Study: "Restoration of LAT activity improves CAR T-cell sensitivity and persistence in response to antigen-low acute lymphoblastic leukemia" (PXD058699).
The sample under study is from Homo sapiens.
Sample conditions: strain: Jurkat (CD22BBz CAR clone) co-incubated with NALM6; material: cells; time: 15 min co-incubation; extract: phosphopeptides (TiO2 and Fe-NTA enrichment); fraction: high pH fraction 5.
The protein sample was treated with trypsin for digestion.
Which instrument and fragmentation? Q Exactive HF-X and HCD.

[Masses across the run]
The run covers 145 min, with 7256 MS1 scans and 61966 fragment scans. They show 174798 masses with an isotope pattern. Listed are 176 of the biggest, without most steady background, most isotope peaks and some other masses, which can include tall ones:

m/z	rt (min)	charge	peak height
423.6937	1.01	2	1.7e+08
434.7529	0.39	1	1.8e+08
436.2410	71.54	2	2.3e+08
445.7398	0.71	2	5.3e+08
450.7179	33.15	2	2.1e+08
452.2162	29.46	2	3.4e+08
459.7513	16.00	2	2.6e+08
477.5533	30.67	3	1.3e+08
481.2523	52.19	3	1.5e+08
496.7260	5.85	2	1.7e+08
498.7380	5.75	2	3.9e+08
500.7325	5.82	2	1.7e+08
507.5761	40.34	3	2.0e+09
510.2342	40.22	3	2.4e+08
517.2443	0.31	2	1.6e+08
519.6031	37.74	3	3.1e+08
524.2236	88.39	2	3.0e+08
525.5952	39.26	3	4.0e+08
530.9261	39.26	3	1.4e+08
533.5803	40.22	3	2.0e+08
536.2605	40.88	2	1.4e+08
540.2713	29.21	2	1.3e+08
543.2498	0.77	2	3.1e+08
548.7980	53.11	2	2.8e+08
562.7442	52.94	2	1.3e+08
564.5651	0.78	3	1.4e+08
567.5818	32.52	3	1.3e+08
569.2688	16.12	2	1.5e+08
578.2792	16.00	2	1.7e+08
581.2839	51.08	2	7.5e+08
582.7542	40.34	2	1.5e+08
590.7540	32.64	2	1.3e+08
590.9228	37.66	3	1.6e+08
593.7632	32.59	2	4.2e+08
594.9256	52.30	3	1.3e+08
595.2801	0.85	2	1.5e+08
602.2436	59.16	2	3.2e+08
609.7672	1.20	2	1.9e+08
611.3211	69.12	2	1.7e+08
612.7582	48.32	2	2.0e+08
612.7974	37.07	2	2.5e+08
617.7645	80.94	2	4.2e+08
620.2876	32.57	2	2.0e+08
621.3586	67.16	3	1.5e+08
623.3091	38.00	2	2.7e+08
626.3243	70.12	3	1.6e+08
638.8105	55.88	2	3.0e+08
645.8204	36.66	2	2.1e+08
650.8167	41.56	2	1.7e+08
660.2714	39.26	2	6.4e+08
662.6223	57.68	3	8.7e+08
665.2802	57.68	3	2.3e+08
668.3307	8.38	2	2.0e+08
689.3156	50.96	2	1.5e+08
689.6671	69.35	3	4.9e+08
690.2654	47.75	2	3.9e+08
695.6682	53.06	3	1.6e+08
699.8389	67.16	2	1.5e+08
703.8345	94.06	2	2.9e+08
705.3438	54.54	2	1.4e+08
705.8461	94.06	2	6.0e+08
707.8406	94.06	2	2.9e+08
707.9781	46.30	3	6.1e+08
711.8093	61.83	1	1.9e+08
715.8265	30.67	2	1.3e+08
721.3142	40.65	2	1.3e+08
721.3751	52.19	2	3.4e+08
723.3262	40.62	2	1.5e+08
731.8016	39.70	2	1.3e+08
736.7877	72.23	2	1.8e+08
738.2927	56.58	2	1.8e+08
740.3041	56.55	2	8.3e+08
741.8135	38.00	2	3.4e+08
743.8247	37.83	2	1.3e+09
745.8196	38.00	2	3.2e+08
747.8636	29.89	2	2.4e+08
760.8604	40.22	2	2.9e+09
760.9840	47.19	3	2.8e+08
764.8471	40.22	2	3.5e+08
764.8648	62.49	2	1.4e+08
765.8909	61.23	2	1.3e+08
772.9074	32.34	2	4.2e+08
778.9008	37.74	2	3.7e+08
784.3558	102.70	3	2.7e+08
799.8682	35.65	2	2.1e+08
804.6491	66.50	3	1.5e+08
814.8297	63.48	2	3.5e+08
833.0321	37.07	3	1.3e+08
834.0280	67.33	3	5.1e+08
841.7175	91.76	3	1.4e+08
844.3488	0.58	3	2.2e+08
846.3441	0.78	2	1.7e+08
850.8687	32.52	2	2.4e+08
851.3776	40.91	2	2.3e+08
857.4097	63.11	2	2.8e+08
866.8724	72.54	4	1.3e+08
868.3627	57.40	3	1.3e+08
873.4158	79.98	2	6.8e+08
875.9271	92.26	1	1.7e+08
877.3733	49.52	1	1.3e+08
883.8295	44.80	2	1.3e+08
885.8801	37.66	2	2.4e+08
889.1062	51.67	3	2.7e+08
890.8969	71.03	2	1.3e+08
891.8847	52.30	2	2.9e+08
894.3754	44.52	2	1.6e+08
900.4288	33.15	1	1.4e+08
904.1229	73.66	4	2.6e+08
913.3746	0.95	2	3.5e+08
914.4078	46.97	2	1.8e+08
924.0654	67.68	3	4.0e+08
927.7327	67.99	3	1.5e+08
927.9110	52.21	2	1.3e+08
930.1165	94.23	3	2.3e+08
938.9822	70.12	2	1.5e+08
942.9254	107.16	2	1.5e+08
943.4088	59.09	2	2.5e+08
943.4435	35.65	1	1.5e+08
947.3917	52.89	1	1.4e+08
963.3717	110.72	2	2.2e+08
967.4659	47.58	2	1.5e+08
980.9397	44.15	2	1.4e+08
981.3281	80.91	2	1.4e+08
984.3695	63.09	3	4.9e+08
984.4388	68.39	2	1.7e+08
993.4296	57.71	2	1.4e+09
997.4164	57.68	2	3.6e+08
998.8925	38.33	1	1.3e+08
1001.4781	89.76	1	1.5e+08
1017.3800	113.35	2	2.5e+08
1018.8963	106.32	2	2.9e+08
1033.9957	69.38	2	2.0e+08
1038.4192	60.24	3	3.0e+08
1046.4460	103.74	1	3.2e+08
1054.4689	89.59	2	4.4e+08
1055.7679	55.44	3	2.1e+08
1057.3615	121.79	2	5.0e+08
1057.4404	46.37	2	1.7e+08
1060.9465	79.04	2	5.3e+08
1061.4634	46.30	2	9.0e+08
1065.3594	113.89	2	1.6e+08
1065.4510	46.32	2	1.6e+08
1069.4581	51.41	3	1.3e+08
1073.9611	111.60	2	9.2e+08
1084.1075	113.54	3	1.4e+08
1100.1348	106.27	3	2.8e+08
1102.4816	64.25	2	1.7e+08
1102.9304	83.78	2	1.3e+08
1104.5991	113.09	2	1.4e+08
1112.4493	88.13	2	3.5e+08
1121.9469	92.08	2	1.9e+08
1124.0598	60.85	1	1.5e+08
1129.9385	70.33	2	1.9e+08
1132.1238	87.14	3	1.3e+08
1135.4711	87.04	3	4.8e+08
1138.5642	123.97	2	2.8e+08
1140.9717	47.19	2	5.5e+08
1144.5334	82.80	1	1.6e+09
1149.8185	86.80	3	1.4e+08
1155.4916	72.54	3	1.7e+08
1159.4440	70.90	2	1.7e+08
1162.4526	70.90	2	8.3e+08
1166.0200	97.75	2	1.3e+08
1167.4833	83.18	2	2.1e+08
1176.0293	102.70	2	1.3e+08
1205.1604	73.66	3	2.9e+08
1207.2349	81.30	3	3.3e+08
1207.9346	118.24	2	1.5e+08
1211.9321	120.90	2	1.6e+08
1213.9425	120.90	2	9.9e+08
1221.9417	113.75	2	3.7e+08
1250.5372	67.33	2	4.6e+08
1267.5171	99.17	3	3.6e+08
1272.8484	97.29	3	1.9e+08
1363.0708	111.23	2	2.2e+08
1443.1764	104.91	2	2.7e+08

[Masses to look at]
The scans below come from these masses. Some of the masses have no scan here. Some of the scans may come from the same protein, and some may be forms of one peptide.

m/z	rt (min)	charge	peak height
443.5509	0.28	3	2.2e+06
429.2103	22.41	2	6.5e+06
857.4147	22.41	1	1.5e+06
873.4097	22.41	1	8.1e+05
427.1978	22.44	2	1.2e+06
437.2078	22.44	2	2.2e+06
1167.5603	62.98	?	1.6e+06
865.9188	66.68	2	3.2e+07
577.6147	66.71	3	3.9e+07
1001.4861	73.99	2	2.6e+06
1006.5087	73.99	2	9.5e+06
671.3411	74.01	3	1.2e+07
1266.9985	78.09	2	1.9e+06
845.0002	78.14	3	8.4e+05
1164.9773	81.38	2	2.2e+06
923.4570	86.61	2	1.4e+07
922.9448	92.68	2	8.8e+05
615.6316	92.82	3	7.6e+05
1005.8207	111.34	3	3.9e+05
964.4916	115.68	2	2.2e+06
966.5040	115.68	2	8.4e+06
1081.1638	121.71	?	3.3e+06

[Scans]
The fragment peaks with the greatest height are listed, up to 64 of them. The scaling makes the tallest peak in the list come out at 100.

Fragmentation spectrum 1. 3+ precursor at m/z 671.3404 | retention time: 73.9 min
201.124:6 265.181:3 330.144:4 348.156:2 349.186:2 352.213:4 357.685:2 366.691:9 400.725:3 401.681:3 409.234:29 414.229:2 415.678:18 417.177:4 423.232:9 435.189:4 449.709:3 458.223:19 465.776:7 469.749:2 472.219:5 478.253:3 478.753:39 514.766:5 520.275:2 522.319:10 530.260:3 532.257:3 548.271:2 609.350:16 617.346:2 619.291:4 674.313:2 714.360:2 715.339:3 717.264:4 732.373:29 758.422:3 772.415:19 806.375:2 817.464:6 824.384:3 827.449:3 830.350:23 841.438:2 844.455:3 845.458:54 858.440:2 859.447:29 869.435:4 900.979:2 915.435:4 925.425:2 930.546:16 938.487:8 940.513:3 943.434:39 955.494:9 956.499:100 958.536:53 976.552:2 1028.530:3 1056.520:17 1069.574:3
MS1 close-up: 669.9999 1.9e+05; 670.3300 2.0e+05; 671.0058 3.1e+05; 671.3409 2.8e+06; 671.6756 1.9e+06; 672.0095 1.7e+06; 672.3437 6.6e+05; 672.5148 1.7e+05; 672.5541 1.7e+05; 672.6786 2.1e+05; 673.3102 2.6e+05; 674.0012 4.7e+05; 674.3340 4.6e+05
Rank 1: LSGS(ph)R(+6)QDLIPSYSLGSNK(+4)
P(correct): 0.80
Lower-ranked matches: LS(ph)GSR(+6)QDLIPSYSLGSNK(+4) 0.15
These differ only in where the modification sits.
Peak identities (top candidate):
  201.124 b(2)
  265.181 y(2)
  330.144 internal PSY-H2O
  348.156 internal PSY
  352.213 y(3)
  366.691 b(7)-H3PO4 2+
  409.234 y(4)
  415.678 b(7) 2+
  423.232 b(8)-H3PO4 2+
  435.189 internal PSYS
  469.749 y(9)-H2O 2+
  472.219 b(8) 2+
  478.753 y(9) 2+
  522.319 y(5)
  548.271 internal PSYSL
  609.350 y(6)
  617.346 b(6)-H3PO4
  732.373 b(7)-H3PO4
  772.415 y(7)
  830.350 b(7)
  841.438 y(8)-H2O
  845.458 b(8)-H3PO4
  859.447 y(8)
  869.435 y(15)-NH3 2+
  900.979 y(17)-H3PO4 2+
  915.435 a(8)
  925.425 b(8)-H2O
  938.487 y(9)-H2O
  943.434 b(8)
  956.499 y(9)
  958.536 b(9)-H3PO4
  1028.530 a(9)
  1056.520 b(9)
  1069.574 y(10)

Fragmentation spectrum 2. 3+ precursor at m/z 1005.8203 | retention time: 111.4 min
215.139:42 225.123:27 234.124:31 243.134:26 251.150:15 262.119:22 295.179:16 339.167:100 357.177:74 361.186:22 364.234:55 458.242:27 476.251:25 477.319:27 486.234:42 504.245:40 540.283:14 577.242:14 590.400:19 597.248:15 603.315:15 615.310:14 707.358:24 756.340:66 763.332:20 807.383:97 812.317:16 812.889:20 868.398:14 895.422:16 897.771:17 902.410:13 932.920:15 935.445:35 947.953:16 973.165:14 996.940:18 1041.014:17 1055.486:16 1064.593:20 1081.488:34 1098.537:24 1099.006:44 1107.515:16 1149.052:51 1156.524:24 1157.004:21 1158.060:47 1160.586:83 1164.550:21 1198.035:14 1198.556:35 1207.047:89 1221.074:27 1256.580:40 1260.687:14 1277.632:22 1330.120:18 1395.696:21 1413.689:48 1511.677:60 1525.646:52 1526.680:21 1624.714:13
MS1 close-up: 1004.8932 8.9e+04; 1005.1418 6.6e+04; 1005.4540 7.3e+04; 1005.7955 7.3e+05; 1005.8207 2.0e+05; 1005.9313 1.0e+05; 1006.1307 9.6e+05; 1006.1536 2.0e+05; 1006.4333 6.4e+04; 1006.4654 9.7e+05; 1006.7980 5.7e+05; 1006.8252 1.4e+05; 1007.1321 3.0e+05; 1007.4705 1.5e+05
Rank 1: LLHLLLDDMPVK(+4)PYS(ph)DGEGGIEDENR(+6)
P(correct): 0.90
Lower-ranked matches: -
Peak identities:
  295.179 y(2)
  364.234 b(3)
  477.319 b(4)
  590.400 b(5)
  763.332 y(14)-H3PO4 2+
  812.317 y(14) 2+
  895.422 y(8)
  973.165 parent-H3PO4 3+
  1064.593 b(9)
  1081.488 y(10)
  1157.004 y(20) 2+
  1164.550 y(21)-H3PO4 2+
  1221.074 y(22)-H3PO4 2+
  1260.687 b(11)
  1277.632 y(23)-H3PO4 2+
  1525.646 y(14)-H3PO4

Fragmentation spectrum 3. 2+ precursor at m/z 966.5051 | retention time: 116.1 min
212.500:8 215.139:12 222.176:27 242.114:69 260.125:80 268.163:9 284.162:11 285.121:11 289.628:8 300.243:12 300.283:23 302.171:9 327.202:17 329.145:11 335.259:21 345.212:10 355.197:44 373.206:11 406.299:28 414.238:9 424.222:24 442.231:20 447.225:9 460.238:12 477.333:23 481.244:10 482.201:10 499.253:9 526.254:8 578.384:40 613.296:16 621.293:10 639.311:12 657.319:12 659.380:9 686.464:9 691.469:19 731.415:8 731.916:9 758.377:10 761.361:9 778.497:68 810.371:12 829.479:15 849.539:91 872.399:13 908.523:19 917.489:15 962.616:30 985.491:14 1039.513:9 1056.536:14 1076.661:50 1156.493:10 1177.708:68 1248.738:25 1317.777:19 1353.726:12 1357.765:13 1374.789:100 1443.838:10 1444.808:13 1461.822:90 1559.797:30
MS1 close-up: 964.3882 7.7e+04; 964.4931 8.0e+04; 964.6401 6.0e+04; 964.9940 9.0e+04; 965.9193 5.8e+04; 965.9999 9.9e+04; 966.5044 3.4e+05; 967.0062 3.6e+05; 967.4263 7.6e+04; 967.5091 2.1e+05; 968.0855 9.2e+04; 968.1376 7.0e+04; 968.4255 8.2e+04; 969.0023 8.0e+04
Rank 1: SATLSGS(ph)ATNLASLTAALAK(+4)
P(correct): 0.99
Lower-ranked matches: -
Peak identities:
  215.139 internal TL
  222.176 y(2)
  242.114 b(3)-H2O
  260.125 b(3)
  284.162 internal TLS-H2O
  302.171 internal TLS
  327.202 internal AALA
  335.259 y(3)
  345.212 a(4)
  355.197 b(4)-H2O
  373.206 b(4)
  406.299 y(4)
  442.231 b(5)-H2O
  460.238 b(5)
  477.333 y(5)
  499.253 b(6)-H2O
  578.384 y(6)
  657.319 b(8)-H3PO4
  659.380 y(14)-H3PO4 2+
  691.469 y(7)
  731.415 y(16)-H3PO4 2+
  731.916 y(16)-H3PO4 2+ 13C
  758.377 b(9)-H3PO4
  778.497 y(8)
  849.539 y(9)
  872.399 b(10)-H3PO4
  962.616 y(10)
  985.491 b(11)-H3PO4
  1056.536 b(12)-H3PO4
  1076.661 y(11)
  1177.708 y(12)
  1248.738 y(13)
  1317.777 y(14)-H3PO4
  1374.789 y(15)-H3PO4
  1461.822 y(16)-H3PO4
  1559.797 y(16)

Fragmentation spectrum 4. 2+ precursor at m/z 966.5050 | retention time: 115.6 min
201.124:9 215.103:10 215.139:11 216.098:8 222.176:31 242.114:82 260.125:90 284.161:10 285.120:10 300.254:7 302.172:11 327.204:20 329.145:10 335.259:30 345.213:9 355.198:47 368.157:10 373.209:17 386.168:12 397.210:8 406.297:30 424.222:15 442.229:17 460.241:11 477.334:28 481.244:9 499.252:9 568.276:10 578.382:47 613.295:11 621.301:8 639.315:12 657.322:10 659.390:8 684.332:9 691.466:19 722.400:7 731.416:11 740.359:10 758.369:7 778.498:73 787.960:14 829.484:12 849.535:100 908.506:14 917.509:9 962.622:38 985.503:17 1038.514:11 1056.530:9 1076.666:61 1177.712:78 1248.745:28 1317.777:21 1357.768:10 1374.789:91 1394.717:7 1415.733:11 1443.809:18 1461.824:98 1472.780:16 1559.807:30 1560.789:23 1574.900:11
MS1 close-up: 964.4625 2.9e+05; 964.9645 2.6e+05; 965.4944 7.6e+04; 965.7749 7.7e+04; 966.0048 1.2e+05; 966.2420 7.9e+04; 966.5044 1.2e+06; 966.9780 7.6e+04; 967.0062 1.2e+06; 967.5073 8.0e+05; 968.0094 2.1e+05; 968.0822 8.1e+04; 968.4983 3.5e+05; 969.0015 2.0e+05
Same precursor as scan 3. Recurring here: scan 3's y(7), y(8), y(9), y(10), y(11), y(12), y(13) and y(16).
Rank 1: SATLSGS(ph)ATNLASLTAALAK(+4)
P(correct): 0.99
Lower-ranked matches: -
Peak identities:
  201.124 internal LS
  215.139 internal TL
  216.098 internal TN
  222.176 y(2)
  242.114 b(3)-H2O
  260.125 b(3)
  284.161 internal TLS-H2O
  302.172 internal TLS
  327.204 internal AALA
  335.259 y(3)
  345.213 a(4)
  355.198 b(4)-H2O
  373.209 b(4)
  406.297 y(4)
  442.229 b(5)-H2O
  460.241 b(5)
  477.334 y(5)
  499.252 b(6)-H2O
  578.382 y(6)
  657.322 b(8)-H3PO4
  659.390 y(14)-H3PO4 2+
  691.466 y(7)
  731.416 y(16)-H3PO4 2+
  758.369 b(9)-H3PO4
  778.498 y(8)
  787.960 y(17)-H3PO4 2+
  849.535 y(9)
  917.509 parent-H3PO4 2+
  962.622 y(10)
  985.503 b(11)-H3PO4
  1056.530 b(12)-H3PO4
  1076.666 y(11)
  1177.712 y(12)
  1248.745 y(13)
  1317.777 y(14)-H3PO4
  1374.789 y(15)-H3PO4
  1461.824 y(16)-H3PO4
  1472.780 y(15)
  1559.807 y(16)
  1574.900 y(17)-H3PO4

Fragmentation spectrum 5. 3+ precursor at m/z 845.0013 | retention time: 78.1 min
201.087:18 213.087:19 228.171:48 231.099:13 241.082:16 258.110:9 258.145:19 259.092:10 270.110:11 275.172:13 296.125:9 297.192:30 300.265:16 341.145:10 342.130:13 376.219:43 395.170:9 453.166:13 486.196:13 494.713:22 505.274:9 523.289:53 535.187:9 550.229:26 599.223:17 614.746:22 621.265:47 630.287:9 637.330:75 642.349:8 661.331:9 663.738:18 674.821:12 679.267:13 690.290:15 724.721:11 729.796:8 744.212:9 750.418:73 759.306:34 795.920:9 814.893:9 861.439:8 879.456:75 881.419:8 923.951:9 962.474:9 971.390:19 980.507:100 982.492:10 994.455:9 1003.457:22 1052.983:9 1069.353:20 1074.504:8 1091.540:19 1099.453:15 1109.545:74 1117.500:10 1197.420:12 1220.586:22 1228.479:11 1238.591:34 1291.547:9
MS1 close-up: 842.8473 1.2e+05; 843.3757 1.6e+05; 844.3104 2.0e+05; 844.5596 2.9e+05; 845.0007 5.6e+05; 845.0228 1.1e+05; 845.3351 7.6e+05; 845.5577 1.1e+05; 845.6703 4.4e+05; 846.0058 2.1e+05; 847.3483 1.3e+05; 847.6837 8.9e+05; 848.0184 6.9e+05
Rank 1: KVS(ph)PES(ph)S(ph)PDQEETEINFTQK
P(correct): 0.98
Lower-ranked matches: -
Peak identities:
  213.087 internal PD
  228.171 b(2)
  231.099 internal ET
  241.082 internal EE-H2O
  258.110 internal QE
  258.145 y(2)-NH3
  259.092 internal EE
  275.172 y(2)
  297.192 b(3)-H3PO4
  341.145 internal PDQ
  376.219 y(3)
  395.170 b(3)
  505.274 y(4)-H2O
  523.289 y(4)
  535.187 b(9)-H3PO4 2+
  599.223 b(10)-H3PO4 2+
  621.265 b(5)
  637.330 y(5)
  663.738 b(11)-H3PO4 2+
  674.821 y(11)-H2O 2+
  690.290 b(6)-H3PO4
  750.418 y(6)
  861.439 y(7)-H2O
  879.456 y(7)
  980.507 y(8)
  1091.540 y(9)-H2O
  1109.545 y(9)
  1197.420 b(10)-H3PO4
  1220.586 y(10)-H2O
  1238.591 y(10)

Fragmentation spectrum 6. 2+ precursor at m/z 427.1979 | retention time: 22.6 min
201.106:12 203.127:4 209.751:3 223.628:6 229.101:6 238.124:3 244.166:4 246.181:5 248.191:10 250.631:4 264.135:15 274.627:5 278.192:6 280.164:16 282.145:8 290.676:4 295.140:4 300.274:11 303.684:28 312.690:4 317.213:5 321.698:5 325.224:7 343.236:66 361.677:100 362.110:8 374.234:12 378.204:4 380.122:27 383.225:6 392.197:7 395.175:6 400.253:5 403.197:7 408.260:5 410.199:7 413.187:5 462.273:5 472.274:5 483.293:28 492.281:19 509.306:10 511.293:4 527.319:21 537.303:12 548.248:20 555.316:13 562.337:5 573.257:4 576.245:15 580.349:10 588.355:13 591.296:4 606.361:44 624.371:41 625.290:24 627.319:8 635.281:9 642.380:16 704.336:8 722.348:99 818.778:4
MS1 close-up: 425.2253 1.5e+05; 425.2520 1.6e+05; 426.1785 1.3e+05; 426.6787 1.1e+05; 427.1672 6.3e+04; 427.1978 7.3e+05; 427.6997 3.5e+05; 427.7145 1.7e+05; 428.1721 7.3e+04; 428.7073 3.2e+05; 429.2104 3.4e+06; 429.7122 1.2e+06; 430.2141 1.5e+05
Rank 1: MPTT(ph)PVK
P(correct): 0.50
Lower-ranked matches: MPT(ph)TPVK 0.45
These differ only in where the modification sits.
Peak identities (top candidate):
  201.106 a(2)
  229.101 b(2)
  246.181 y(2)
  312.690 y(6)-H3PO4 2+
  325.224 y(3)-H2O
  343.236 y(3)
  361.677 y(6) 2+
  362.110 internal PTT(ph)-H2O
  380.122 internal PTT(ph)
  413.187 b(4)-H3PO4
  527.319 y(5)-H3PO4
  576.245 internal PTT(ph)PV
  624.371 y(6)-H3PO4
  625.290 y(5)
  704.336 y(6)-H2O
  722.348 y(6)

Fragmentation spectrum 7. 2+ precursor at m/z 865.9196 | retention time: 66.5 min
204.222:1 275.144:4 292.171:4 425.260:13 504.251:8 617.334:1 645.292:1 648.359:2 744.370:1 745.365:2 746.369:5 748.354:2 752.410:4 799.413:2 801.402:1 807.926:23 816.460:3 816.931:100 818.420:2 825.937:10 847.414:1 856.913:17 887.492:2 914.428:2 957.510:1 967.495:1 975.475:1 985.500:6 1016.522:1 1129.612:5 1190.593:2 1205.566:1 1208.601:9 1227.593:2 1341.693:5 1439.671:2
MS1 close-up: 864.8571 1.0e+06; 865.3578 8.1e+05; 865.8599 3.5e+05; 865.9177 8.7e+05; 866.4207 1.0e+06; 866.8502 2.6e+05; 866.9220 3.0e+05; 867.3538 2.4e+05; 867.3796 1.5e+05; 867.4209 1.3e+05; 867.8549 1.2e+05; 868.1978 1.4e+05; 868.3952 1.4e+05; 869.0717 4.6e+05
Rank 1: ER(+6)PDLEAPAPGS(ph)PFR(+6)
P(correct): 0.99
Lower-ranked matches: -
Peak identities:
  275.144 b(2)-NH3
  292.171 b(2)
  425.260 y(3)
  504.251 b(4)
  617.334 b(5)
  648.359 y(6)-H3PO4
  746.369 b(6)
  752.410 y(14)-H3PO4 2+
  799.413 b(7)-H2O
  801.402 y(14) 2+
  816.460 y(8)-H3PO4
  816.931 parent-H3PO4 2+
  856.913 parent-H2O 2+
  887.492 y(9)-H3PO4
  914.428 y(8)
  957.510 a(9)
  967.495 b(9)-H2O
  985.500 b(9)
  1016.522 y(10)-H3PO4
  1129.612 y(11)-H3PO4
  1208.601 b(12)-H3PO4
  1227.593 y(11)
  1341.693 y(13)-H3PO4
  1439.671 y(13)

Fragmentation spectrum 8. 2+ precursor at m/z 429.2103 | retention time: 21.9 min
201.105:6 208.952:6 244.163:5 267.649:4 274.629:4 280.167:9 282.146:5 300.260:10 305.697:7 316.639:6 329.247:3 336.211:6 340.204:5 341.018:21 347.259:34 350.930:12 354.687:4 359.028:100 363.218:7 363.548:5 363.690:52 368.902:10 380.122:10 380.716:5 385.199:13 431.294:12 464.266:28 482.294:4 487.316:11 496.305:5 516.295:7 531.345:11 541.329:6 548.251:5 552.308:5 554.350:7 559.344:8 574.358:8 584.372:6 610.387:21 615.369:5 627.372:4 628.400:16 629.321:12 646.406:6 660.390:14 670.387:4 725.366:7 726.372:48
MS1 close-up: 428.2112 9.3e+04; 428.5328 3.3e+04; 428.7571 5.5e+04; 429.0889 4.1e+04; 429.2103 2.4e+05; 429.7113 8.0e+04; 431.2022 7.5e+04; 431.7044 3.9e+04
Rank 1: MPTT(ph)PVK(+4)
P(correct): 0.55
Lower-ranked matches: MPT(ph)TPVK(+4) 0.40
These differ only in where the modification sits.
Peak identities (top candidate):
  201.105 a(2)
  329.247 y(3)-H2O
  347.259 y(3)
  354.687 y(6)-H2O 2+
  363.690 y(6) 2+
  380.122 internal PTT(ph)
  531.345 y(5)-H3PO4
  628.400 y(6)-H3PO4
  629.321 y(5)
  726.372 y(6)

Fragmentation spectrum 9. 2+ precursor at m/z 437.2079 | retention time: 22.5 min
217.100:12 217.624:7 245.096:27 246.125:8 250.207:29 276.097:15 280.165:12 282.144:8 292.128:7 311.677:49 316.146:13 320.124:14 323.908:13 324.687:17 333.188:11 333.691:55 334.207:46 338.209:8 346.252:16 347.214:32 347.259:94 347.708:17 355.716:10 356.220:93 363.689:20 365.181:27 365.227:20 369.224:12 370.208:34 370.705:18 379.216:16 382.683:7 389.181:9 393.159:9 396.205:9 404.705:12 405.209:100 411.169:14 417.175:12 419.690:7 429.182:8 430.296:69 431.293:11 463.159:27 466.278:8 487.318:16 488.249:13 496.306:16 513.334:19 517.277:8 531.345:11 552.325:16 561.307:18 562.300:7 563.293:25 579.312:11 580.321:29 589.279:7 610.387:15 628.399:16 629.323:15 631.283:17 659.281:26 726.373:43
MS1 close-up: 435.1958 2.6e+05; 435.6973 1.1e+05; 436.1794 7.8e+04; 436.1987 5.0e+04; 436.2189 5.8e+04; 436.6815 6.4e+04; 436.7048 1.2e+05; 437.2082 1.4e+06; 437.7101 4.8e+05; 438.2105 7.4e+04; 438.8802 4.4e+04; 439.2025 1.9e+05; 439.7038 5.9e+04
Rank 1: M(ox)PTT(ph)PVK(+4)
P(correct): 0.90
Lower-ranked matches: M(ox)PT(ph)TPVK(+4) 0.05
These differ only in where the modification sits.
Peak identities (top candidate):
  217.100 a(2)
  245.096 b(2)
  250.207 y(2)
  282.144 b(3)-CH4SO
  347.259 y(3)
  363.689 y(6) 2+
  405.209 parent-CH4SO 2+
  429.182 b(4)-H3PO4
  430.296 y(4)-H3PO4
  463.159 b(4)-CH4SO
  531.345 y(5)-H3PO4
  628.399 y(6)-H3PO4
  629.323 y(5)
  659.281 b(6)-CH4SO
  726.373 y(6)

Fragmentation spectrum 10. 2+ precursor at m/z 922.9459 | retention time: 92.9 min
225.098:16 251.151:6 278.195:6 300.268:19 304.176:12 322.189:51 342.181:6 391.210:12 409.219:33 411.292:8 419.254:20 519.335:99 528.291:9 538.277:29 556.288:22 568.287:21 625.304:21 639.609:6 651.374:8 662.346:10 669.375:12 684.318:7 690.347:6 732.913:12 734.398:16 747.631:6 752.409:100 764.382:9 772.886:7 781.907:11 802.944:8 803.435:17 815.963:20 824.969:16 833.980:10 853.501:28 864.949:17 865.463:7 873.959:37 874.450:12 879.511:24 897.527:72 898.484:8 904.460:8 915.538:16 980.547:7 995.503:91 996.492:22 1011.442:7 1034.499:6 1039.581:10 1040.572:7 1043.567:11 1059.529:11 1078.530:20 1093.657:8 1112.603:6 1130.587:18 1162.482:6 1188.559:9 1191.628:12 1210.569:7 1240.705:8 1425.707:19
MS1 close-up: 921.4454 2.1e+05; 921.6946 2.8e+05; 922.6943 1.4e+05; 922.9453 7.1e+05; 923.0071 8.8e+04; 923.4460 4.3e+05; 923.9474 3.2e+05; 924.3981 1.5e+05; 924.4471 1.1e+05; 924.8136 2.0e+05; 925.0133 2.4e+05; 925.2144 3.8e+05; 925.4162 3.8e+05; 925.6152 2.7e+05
Rank 1: ALHSFIT(ph)PPTT(ph)PQLR(+6)
P(correct): 0.85
Lower-ranked matches: ALHSFIT(ph)PPT(ph)TPQLR(+6) 0.15
These differ only in where the modification sits.
Peak identities (top candidate):
  225.098 internal HS
  251.151 internal LH
  304.176 b(3)-H2O
  322.189 b(3)
  391.210 b(4)-H2O
  409.219 b(4)
  519.335 y(4)
  528.291 a(5)
  538.277 b(5)-H2O
  556.288 b(5)
  669.375 b(6)
  752.409 b(7)-H3PO4
  873.959 parent-H3PO4 2+
  897.527 y(8)-H3PO4
  995.503 y(8)
  1078.530 y(9)-H3PO4
  1191.628 y(10)-H3PO4

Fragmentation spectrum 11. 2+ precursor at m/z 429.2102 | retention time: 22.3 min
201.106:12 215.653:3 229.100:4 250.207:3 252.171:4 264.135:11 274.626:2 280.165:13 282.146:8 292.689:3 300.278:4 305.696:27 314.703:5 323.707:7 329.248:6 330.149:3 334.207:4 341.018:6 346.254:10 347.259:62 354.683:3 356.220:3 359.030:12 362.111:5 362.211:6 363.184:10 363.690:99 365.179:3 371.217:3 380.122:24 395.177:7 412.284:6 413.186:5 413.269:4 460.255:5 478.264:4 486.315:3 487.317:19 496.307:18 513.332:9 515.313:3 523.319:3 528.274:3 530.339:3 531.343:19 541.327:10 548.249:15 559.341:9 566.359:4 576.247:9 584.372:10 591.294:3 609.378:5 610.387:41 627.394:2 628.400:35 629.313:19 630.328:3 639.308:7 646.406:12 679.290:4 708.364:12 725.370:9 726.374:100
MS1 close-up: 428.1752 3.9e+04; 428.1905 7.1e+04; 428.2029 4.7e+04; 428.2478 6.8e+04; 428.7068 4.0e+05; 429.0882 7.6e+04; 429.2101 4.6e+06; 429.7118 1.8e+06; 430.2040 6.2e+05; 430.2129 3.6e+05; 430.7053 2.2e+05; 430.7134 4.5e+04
Against scan 9, this peptide measures about 16.00 Da lighter. Recurring here: that scan's y(2), y(3), y(6) and y(6) 2+. Moved by the same mass: scan 9's b(2) to 229.100.
Rank 1: MPTT(ph)PVK(+4)
P(correct): 0.98
Lower-ranked matches: -
Peak identities:
  201.106 a(2)
  215.653 y(4)-H3PO4 2+
  229.100 b(2)
  250.207 y(2)
  314.703 y(6)-H3PO4 2+
  329.248 y(3)-H2O
  330.149 b(3)
  347.259 y(3)
  354.683 y(6)-H2O 2+
  362.111 internal PTT(ph)-H2O
  363.690 y(6) 2+
  380.122 internal PTT(ph)
  413.186 b(4)-H3PO4
  528.274 y(4)
  531.343 y(5)-H3PO4
  576.247 internal PTT(ph)PV
  628.400 y(6)-H3PO4
  708.364 y(6)-H2O
  726.374 y(6)

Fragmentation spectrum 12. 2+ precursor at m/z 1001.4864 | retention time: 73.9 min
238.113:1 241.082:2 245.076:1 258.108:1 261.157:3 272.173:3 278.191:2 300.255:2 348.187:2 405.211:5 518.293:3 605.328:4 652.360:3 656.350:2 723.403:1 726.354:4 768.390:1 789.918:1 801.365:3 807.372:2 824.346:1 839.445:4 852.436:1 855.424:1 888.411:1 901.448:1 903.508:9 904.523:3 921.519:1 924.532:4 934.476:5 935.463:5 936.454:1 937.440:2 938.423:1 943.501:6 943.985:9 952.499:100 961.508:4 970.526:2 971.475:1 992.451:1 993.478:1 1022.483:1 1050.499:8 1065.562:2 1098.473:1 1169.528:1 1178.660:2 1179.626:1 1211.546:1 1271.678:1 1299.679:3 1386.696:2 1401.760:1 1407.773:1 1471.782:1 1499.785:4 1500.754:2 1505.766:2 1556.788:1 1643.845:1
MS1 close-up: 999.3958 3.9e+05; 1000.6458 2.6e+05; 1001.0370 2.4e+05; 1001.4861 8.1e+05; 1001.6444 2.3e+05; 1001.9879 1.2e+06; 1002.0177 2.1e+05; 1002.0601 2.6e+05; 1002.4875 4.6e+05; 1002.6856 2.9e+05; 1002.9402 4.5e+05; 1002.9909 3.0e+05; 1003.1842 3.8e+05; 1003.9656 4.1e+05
Rank 1: LSGS(ph)RQDLIPSYSLGSNK
P(correct): 0.80
Lower-ranked matches: LS(ph)GSRQDLIPSYSLGSNK 0.20
These differ only in where the modification sits.
Peak identities (top candidate):
  261.157 y(2)
  348.187 y(3)
  405.211 y(4)
  518.293 y(5)
  605.328 y(6)
  726.354 b(7)-H3PO4
  768.390 y(7)
  839.445 b(8)-H3PO4
  852.436 y(16)-H3PO4 2+
  855.424 y(8)
  934.476 y(9)-H2O
  952.499 parent-H3PO4 2+
  1050.499 b(9)
  1065.562 y(10)
  1178.660 y(11)
  1299.679 b(12)-H3PO4
  1386.696 b(13)-H3PO4
  1499.785 b(14)-H3PO4
  1643.845 b(16)-H3PO4

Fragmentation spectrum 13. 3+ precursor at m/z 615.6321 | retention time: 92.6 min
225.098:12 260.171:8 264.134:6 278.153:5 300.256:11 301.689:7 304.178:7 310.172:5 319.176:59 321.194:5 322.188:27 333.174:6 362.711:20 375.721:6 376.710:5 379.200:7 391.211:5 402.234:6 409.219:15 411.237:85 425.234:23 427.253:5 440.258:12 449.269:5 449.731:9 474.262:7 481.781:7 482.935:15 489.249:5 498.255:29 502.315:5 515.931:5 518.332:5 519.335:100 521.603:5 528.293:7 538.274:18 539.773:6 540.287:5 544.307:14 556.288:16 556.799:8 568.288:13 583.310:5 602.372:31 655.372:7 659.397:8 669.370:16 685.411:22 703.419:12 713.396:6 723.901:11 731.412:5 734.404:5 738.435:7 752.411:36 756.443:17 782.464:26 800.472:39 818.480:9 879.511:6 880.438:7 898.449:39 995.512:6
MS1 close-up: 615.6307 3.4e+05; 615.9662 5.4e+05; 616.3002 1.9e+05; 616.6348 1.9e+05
Same neutral mass as scan 10, at another charge and at about the same time. Shared peaks include that scan's b(3), b(4), b(5), b(6), y(4) and y(8).
Rank 1: ALHSFIT(ph)PPTT(ph)PQLR(+6)
P(correct): 0.99
Lower-ranked matches: -
Peak identities:
  225.098 internal HS
  260.171 y(4) 2+
  301.689 y(5)-H3PO4 2+
  304.178 b(3)-H2O
  322.188 b(3)
  376.710 b(7)-H3PO4 2+
  391.211 b(4)-H2O
  409.219 b(4)
  425.234 b(8)-H3PO4 2+
  449.269 y(8)-H3PO4 2+
  449.731 y(7) 2+
  489.249 y(8)-H2O 2+
  498.255 y(8) 2+
  519.335 y(4)
  528.293 a(5)
  538.274 b(5)-H2O
  539.773 y(9)-H3PO4 2+
  556.288 b(5)
  602.372 y(5)-H3PO4
  669.370 b(6)
  703.419 y(6)-H3PO4
  752.411 b(7)-H3PO4
  800.472 y(7)-H3PO4
  880.438 y(7)-H2O
  898.449 y(7)
  995.512 y(8)

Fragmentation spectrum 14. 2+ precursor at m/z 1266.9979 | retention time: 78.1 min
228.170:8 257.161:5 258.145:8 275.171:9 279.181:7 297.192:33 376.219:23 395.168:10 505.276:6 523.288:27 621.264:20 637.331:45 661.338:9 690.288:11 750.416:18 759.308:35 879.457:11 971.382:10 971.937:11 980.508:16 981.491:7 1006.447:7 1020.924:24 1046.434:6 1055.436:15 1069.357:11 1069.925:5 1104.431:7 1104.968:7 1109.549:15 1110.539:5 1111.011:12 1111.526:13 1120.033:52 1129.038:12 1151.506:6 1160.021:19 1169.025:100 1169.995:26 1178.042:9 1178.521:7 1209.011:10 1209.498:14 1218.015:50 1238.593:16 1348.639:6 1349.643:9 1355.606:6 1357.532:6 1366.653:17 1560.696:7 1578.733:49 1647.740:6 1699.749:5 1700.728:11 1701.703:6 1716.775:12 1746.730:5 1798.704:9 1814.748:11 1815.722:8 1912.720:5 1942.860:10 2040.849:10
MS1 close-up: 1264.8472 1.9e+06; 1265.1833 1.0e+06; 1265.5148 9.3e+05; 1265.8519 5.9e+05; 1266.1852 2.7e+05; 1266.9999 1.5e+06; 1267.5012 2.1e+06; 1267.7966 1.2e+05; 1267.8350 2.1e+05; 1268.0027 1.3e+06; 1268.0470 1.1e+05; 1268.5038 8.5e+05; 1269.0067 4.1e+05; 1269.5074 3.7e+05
The same neutral mass as scan 5, at another charge and at about the same time. Recurring here: that scan's y(3), y(4), y(5), y(6), y(7), y(8), y(9) and y(10).
Rank 1: KVS(ph)PES(ph)S(ph)PDQEETEINFTQK
P(correct): 0.95
Lower-ranked matches: -
Peak identities:
  228.170 b(2)
  257.161 y(2)-H2O
  258.145 y(2)-NH3
  275.171 y(2)
  297.192 b(3)-H3PO4
  376.219 y(3)
  395.168 b(3)
  505.276 y(4)-H2O
  523.288 y(4)
  621.264 b(5)
  637.331 y(5)
  690.288 b(6)-H3PO4
  750.416 y(6)
  879.457 y(7)
  980.508 y(8)
  1020.924 y(17)-H3PO4 2+
  1069.357 b(9)-H3PO4
  1069.925 y(17) 2+
  1104.431 y(18)-H3PO4 2+
  1109.549 y(9)
  1218.015 parent-H3PO4 2+
  1238.593 y(10)
  1348.639 y(11)-H2O
  1349.643 y(11)-H2O 13C
  1366.653 y(11)
  1578.733 y(13)
  1647.740 y(14)-H3PO4
  1814.748 y(15)-H3PO4
  1912.720 y(15)
  2040.849 y(17)-H3PO4

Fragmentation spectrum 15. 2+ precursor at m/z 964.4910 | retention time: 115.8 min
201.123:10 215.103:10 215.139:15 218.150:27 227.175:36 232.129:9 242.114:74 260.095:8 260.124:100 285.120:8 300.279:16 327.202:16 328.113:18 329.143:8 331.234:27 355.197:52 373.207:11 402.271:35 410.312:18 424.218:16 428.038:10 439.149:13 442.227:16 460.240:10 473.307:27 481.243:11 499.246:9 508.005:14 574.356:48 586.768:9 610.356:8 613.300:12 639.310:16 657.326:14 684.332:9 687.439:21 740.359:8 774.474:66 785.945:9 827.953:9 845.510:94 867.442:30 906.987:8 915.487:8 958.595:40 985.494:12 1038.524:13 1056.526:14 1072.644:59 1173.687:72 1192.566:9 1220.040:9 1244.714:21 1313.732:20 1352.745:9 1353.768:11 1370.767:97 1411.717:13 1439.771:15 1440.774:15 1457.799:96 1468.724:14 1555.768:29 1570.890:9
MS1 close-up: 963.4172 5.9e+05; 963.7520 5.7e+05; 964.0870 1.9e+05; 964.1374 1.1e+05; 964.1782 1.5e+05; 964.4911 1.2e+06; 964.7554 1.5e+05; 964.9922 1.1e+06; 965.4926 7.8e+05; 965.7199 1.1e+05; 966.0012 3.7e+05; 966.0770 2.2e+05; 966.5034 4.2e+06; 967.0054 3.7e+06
Compared with scan 4, the neutral mass is about 4.03 Da lighter. Recurring here: scan 4's b(3), b(4) and b(5). Moved by the same mass: that scan's y(2) to 218.150, y(3) to 331.234, y(4) to 402.271, y(5) to 473.307, y(6) to 574.356.
Rank 1: SATLSGS(ph)ATNLASLTAALAK
P(correct): 0.99
Lower-ranked matches: -
Peak identities:
  201.123 y(2)-NH3
  215.139 internal TL
  218.150 y(2)
  232.129 a(3)
  242.114 b(3)-H2O
  260.124 b(3)
  327.202 internal AALA
  331.234 y(3)
  355.197 b(4)-H2O
  373.207 b(4)
  402.271 y(4)
  442.227 b(5)-H2O
  460.240 b(5)
  473.307 y(5)
  499.246 b(6)-H2O
  574.356 y(6)
  657.326 b(8)-H3PO4
  687.439 y(7)
  774.474 y(8)
  785.945 y(17)-H3PO4 2+
  845.510 y(9)
  958.595 y(10)
  985.494 b(11)-H3PO4
  1056.526 b(12)-H3PO4
  1072.644 y(11)
  1173.687 y(12)
  1244.714 y(13)
  1313.732 y(14)-H3PO4
  1370.767 y(15)-H3PO4
  1411.717 y(14)
  1457.799 y(16)-H3PO4
  1468.724 y(15)
  1555.768 y(16)
  1570.890 y(17)-H3PO4

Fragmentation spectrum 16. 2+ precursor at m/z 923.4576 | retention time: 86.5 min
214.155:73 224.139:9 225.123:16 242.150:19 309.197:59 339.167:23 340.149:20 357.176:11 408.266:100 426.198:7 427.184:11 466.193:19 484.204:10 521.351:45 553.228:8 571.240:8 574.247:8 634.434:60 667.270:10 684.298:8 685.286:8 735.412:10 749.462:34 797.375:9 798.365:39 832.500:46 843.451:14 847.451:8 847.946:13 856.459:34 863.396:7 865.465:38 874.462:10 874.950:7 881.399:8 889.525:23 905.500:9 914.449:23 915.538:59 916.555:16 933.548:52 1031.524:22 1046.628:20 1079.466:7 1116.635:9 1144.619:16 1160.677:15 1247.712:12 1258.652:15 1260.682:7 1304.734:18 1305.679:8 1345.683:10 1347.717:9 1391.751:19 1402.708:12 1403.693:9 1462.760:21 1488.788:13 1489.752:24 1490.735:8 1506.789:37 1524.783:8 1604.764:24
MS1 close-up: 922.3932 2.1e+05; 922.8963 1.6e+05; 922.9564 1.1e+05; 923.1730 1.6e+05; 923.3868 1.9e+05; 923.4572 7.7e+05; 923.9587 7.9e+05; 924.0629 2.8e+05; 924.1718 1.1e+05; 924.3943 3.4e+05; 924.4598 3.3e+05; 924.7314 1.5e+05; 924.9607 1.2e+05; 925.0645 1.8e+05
Rank 1: QIDSGSNLTT(ph)DLIVQR(+6)
P(correct): 0.98
Lower-ranked matches: -
Peak identities:
  214.155 a(2)
  224.139 b(2)-H2O
  225.123 b(2)-NH3
  242.150 b(2)
  309.197 y(2)
  339.167 b(3)-H2O
  340.149 b(3)-NH3
  357.176 b(3)
  408.266 y(3)
  426.198 b(4)-H2O
  427.184 b(4)-NH3
  484.204 b(5)-NH3
  521.351 y(4)
  571.240 b(6)-NH3
  634.434 y(5)
  684.298 b(7)-H2O
  685.286 b(7)-NH3
  749.462 y(6)
  797.375 b(8)-H2O
  798.365 b(8)-NH3
  832.500 y(7)-H3PO4
  874.462 parent-H3PO4 2+
  914.449 parent-H2O 2+
  933.548 y(8)-H3PO4
  1031.524 y(8)
  1046.628 y(9)-H3PO4
  1160.677 y(10)-H3PO4
  1247.712 y(11)-H3PO4
  1258.652 y(10)
  1304.734 y(12)-H3PO4
  1345.683 y(11)
  1391.751 y(13)-H3PO4
  1402.708 y(12)
  1506.789 y(14)-H3PO4
  1604.764 y(14)

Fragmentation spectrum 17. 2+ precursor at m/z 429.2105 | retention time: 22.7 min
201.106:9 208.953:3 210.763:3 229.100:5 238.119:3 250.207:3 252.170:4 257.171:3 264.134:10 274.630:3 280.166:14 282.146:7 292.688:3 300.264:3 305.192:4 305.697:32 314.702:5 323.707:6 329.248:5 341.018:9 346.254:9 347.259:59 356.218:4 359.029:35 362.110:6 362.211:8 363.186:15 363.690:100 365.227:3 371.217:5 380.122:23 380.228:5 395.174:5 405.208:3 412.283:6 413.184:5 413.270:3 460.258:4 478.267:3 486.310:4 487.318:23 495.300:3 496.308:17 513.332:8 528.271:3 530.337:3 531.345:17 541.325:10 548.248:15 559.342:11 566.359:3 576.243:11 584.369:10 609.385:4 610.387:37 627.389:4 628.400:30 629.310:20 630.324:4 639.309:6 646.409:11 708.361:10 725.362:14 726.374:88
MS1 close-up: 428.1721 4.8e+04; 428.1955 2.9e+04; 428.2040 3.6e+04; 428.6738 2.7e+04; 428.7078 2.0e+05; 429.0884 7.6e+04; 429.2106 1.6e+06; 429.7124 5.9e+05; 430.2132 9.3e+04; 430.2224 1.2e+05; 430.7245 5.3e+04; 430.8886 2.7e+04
The same precursor as scan 11 and at about the same time. The peaks in common include scan 11's b(2), y(2), y(3), y(4), y(6) and y(6) 2+.
Rank 1: MPTT(ph)PVK(+4)
P(correct): 0.85
Lower-ranked matches: MPT(ph)TPVK(+4) 0.10
These differ only in where the modification sits.
Peak identities (top candidate):
  201.106 a(2)
  229.100 b(2)
  250.207 y(2)
  314.702 y(6)-H3PO4 2+
  329.248 y(3)-H2O
  347.259 y(3)
  362.110 internal PTT(ph)-H2O
  363.690 y(6) 2+
  380.122 internal PTT(ph)
  413.184 b(4)-H3PO4
  528.271 y(4)
  531.345 y(5)-H3PO4
  576.243 internal PTT(ph)PV
  628.400 y(6)-H3PO4
  708.361 y(6)-H2O
  726.374 y(6)

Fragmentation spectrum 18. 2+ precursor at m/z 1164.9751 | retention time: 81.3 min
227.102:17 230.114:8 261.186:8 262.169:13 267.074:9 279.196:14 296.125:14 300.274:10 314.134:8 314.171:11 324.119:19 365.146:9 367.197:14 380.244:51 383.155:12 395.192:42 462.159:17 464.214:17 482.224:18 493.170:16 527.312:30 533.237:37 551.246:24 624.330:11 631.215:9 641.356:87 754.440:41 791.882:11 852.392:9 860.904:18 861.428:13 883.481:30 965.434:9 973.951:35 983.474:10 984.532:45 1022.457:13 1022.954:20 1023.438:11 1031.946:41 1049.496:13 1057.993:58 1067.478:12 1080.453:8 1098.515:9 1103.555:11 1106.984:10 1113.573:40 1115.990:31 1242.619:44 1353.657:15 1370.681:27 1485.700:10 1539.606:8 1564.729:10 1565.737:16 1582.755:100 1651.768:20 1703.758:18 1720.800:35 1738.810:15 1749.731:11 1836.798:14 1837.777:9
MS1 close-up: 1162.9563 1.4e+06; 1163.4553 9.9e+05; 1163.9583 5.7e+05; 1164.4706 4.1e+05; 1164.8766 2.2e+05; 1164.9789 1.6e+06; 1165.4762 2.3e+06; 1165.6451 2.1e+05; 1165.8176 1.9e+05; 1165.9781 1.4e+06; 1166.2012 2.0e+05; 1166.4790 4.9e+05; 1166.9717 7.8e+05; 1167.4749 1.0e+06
Rank 1: VS(ph)PESS(ph)PDQEETEINFTQK(+4)
P(correct): 0.99
Lower-ranked matches: -
Peak identities:
  227.102 internal PE
  230.114 internal TQ
  261.186 y(2)-H2O
  262.169 y(2)-NH3
  267.074 b(2)
  279.196 y(2)
  296.125 internal PES-H2O
  314.134 internal PES
  380.244 y(3)
  395.192 b(4)-H3PO4
  482.224 b(5)-H3PO4
  493.170 b(4)
  527.312 y(4)
  624.330 y(5)-NH3
  641.356 y(5)
  754.440 y(6)
  791.882 y(13) 2+
  883.481 y(7)
  984.532 y(8)
  1023.438 y(17)-NH3 2+
  1031.946 y(17) 2+
  1113.573 y(9)
  1115.990 parent-H3PO4 2+
  1242.619 y(10)
  1353.657 y(11)-NH3
  1370.681 y(11)
  1485.700 y(12)
  1564.729 y(13)-H2O
  1565.737 y(13)-NH3
  1582.755 y(13)
  1651.768 y(14)-H3PO4
  1738.810 y(15)-H3PO4
  1836.798 y(15)

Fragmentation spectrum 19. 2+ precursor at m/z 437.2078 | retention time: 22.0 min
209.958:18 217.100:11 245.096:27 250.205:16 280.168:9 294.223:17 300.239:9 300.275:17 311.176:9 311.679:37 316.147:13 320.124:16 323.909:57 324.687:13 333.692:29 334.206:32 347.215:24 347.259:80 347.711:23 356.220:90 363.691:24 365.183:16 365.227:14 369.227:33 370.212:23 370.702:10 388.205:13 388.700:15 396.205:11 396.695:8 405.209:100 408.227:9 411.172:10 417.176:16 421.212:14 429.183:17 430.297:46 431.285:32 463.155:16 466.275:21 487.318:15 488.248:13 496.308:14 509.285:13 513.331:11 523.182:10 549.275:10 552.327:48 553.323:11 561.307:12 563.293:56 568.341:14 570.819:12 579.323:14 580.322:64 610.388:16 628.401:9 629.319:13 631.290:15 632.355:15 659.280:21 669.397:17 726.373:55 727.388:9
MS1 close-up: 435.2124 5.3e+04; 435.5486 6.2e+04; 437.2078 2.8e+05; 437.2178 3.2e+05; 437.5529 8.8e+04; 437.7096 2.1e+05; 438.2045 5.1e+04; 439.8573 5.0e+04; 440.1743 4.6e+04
Same precursor as scan 9 and at about the same time. Shared peaks include that scan's b(2), y(2), y(3), y(5), y(6) and y(6) 2+.
Rank 1: M(ox)PTT(ph)PVK(+4)
P(correct): 0.90
Lower-ranked matches: M(ox)PT(ph)TPVK(+4) 0.05
These differ only in where the modification sits.
Peak identities (top candidate):
  217.100 a(2)
  245.096 b(2)
  250.205 y(2)
  347.259 y(3)
  363.691 y(6) 2+
  405.209 parent-CH4SO 2+
  429.183 b(4)-H3PO4
  430.297 y(4)-H3PO4
  463.155 b(4)-CH4SO
  628.401 y(6)-H3PO4
  629.319 y(5)
  659.280 b(6)-CH4SO
  726.373 y(6)

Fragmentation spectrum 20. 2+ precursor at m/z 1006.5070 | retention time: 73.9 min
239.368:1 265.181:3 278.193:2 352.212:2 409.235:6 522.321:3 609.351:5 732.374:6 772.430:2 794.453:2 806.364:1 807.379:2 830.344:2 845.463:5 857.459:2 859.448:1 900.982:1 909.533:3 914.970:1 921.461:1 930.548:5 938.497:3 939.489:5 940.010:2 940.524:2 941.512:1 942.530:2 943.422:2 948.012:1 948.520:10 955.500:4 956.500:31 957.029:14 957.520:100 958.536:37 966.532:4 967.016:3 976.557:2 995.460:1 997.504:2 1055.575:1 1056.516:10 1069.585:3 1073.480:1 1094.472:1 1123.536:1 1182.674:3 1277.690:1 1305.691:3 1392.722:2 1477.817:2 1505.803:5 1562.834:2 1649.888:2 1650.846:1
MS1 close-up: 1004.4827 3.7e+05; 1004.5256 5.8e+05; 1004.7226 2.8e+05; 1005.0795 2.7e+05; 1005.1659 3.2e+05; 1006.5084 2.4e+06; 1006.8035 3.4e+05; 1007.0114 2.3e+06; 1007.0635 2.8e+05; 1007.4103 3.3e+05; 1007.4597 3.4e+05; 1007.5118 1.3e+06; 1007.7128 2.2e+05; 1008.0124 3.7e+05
Rank 1: LSGS(ph)R(+6)QDLIPSYSLGSNK(+4)
P(correct): 0.85
Lower-ranked matches: LS(ph)GSR(+6)QDLIPSYSLGSNK(+4) 0.10
These differ only in where the modification sits.
Peak identities (top candidate):
  265.181 y(2)
  352.212 y(3)
  409.235 y(4)
  522.321 y(5)
  609.351 y(6)
  732.374 b(7)-H3PO4
  794.453 y(14) 2+
  830.344 b(7)
  845.463 b(8)-H3PO4
  857.459 y(16)-H3PO4 2+
  859.448 y(8)
  900.982 y(17)-H3PO4 2+
  938.497 y(9)-H2O
  939.489 y(9)-NH3
  943.422 b(8)
  956.500 y(9)
  957.520 parent-H3PO4 2+
  958.536 b(9)-H3PO4
  997.504 parent-H2O 2+
  1056.516 b(9)
  1069.585 y(10)
  1182.674 y(11)
  1305.691 b(12)-H3PO4
  1392.722 b(13)-H3PO4
  1505.803 b(14)-H3PO4
  1562.834 b(15)-H3PO4
  1649.888 b(16)-H3PO4

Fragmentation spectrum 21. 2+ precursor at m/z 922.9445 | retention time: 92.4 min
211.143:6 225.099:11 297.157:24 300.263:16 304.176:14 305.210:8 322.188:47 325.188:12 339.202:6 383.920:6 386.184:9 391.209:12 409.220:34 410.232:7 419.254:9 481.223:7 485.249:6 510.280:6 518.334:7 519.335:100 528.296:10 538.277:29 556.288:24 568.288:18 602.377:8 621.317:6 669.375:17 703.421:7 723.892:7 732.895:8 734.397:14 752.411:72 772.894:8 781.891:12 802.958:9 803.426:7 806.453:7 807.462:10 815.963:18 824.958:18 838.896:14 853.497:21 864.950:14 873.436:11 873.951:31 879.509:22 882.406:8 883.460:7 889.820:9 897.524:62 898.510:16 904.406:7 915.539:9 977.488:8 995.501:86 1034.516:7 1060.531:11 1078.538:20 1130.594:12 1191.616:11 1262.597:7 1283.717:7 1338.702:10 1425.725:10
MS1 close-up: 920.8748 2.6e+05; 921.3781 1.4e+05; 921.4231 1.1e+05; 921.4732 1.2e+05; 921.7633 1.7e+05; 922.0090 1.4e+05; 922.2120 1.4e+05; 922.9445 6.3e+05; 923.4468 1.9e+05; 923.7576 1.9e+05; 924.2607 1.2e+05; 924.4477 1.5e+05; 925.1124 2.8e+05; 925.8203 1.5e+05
The same neutral mass as scan 13, in a different charge state and at about the same time. Recurring here: scan 13's b(3), b(4), b(5), b(6), y(4) and y(8).
Rank 1: ALHSFIT(ph)PPTT(ph)PQLR(+6)
P(correct): 0.95
Lower-ranked matches: ALHSFIT(ph)PPT(ph)TPQLR(+6) 0.05
These differ only in where the modification sits.
Peak identities (top candidate):
  225.099 internal HS
  304.176 b(3)-H2O
  322.188 b(3)
  339.202 internal PQL
  391.209 b(4)-H2O
  409.220 b(4)
  485.249 internal LHSF
  519.335 y(4)
  528.296 a(5)
  538.277 b(5)-H2O
  556.288 b(5)
  602.377 y(5)-H3PO4
  669.375 b(6)
  703.421 y(6)-H3PO4
  752.411 b(7)-H3PO4
  781.891 y(13)-H3PO4 2+
  873.951 parent-H3PO4 2+
  897.524 y(8)-H3PO4
  977.488 y(8)-H2O
  995.501 y(8)
  1078.538 y(9)-H3PO4
  1191.616 y(10)-H3PO4
  1338.702 y(11)-H3PO4
  1425.725 y(12)-H3PO4

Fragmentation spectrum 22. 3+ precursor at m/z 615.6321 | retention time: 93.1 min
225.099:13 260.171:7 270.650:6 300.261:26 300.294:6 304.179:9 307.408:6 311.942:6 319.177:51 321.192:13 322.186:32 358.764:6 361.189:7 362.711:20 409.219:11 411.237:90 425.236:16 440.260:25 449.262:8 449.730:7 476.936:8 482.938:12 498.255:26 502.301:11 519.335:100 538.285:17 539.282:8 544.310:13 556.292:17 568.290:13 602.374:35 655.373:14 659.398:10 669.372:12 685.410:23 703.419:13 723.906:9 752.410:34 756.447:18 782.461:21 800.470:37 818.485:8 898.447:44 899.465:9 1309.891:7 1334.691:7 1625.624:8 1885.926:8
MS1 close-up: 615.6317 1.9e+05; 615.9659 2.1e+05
Same precursor as scan 13 and at about the same time. The peaks in common include scan 13's b(4), b(5), b(6), y(4), y(4) 2+, y(7), y(7) 2+ and y(8) 2+.
Rank 1: ALHSFIT(ph)PPTT(ph)PQLR(+6)
P(correct): 0.98
Lower-ranked matches: -
Peak identities:
  225.099 internal HS
  260.171 y(4) 2+
  304.179 b(3)-H2O
  322.186 b(3)
  409.219 b(4)
  425.236 b(8)-H3PO4 2+
  449.262 y(8)-H3PO4 2+
  449.730 y(7) 2+
  498.255 y(8) 2+
  502.301 y(4)-NH3
  519.335 y(4)
  538.285 b(5)-H2O
  556.292 b(5)
  602.374 y(5)-H3PO4
  669.372 b(6)
  703.419 y(6)-H3PO4
  752.410 b(7)-H3PO4
  800.470 y(7)-H3PO4
  898.447 y(7)

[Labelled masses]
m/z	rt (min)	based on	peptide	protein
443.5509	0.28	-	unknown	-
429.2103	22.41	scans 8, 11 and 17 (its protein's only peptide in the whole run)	MPTT(ph)PVK(+4)	TBC1D22A (rests on one peptide)
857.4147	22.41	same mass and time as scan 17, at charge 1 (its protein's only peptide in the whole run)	MPTT(ph)PVK(+4) (site uncertain)	TBC1D22A (rests on one peptide)
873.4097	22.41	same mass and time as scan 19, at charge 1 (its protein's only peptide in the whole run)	M(ox)PTT(ph)PVK(+4) (site uncertain)	TBC1D22A (rests on one peptide)
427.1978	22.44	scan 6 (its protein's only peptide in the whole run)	MPTT(ph)PVK (site uncertain)	TBC1D22A (rests on one peptide)
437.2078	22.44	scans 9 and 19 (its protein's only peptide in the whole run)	M(ox)PTT(ph)PVK(+4) (site uncertain)	TBC1D22A (rests on one peptide)
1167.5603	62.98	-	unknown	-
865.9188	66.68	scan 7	ER(+6)PDLEAPAPGS(ph)PFR(+6)	KIF13B
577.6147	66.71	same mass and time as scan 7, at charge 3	ER(+6)PDLEAPAPGS(ph)PFR(+6)	KIF13B
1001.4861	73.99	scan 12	LSGS(ph)RQDLIPSYSLGSNK (site uncertain)	KIF13B
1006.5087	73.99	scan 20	LSGS(ph)R(+6)QDLIPSYSLGSNK(+4) (site uncertain)	KIF13B
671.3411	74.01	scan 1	LSGS(ph)R(+6)QDLIPSYSLGSNK(+4) (site uncertain)	KIF13B
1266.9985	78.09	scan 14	KVS(ph)PES(ph)S(ph)PDQEETEINFTQK	RNF168
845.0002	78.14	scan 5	KVS(ph)PES(ph)S(ph)PDQEETEINFTQK	RNF168
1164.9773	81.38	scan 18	VS(ph)PESS(ph)PDQEETEINFTQK(+4)	RNF168
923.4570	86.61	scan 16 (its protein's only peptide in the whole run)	QIDSGSNLTT(ph)DLIVQR(+6)	PCYT2 (rests on one peptide)
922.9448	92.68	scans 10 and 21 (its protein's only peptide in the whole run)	ALHSFIT(ph)PPTT(ph)PQLR(+6) (site uncertain)	KSR1 (rests on one peptide)
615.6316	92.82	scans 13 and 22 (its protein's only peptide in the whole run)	ALHSFIT(ph)PPTT(ph)PQLR(+6)	KSR1 (rests on one peptide)
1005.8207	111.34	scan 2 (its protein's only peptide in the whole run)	LLHLLLDDMPVK(+4)PYS(ph)DGEGGIEDENR(+6)	NUP205 (rests on one peptide)
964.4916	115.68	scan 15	SATLSGS(ph)ATNLASLTAALAK	KIF13B
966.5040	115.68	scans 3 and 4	SATLSGS(ph)ATNLASLTAALAK(+4)	KIF13B
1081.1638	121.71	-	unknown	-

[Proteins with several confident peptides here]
- Scans 1, 3, 4, 7, 12, 15 and 20: 3 peptides of Kinesin-like protein KIF13B (KIF13B, Q9NQT8). These scans cover residues 1388-1405, 1633-1647 and 1791-1810 of its 1826 residues.
- Scans 5, 14 and 18: 2 peptides of E3 ubiquitin-protein ligase RNF168 (RNF168, Q8IYW5). These scans cover residues 409-428 of its 571 residues.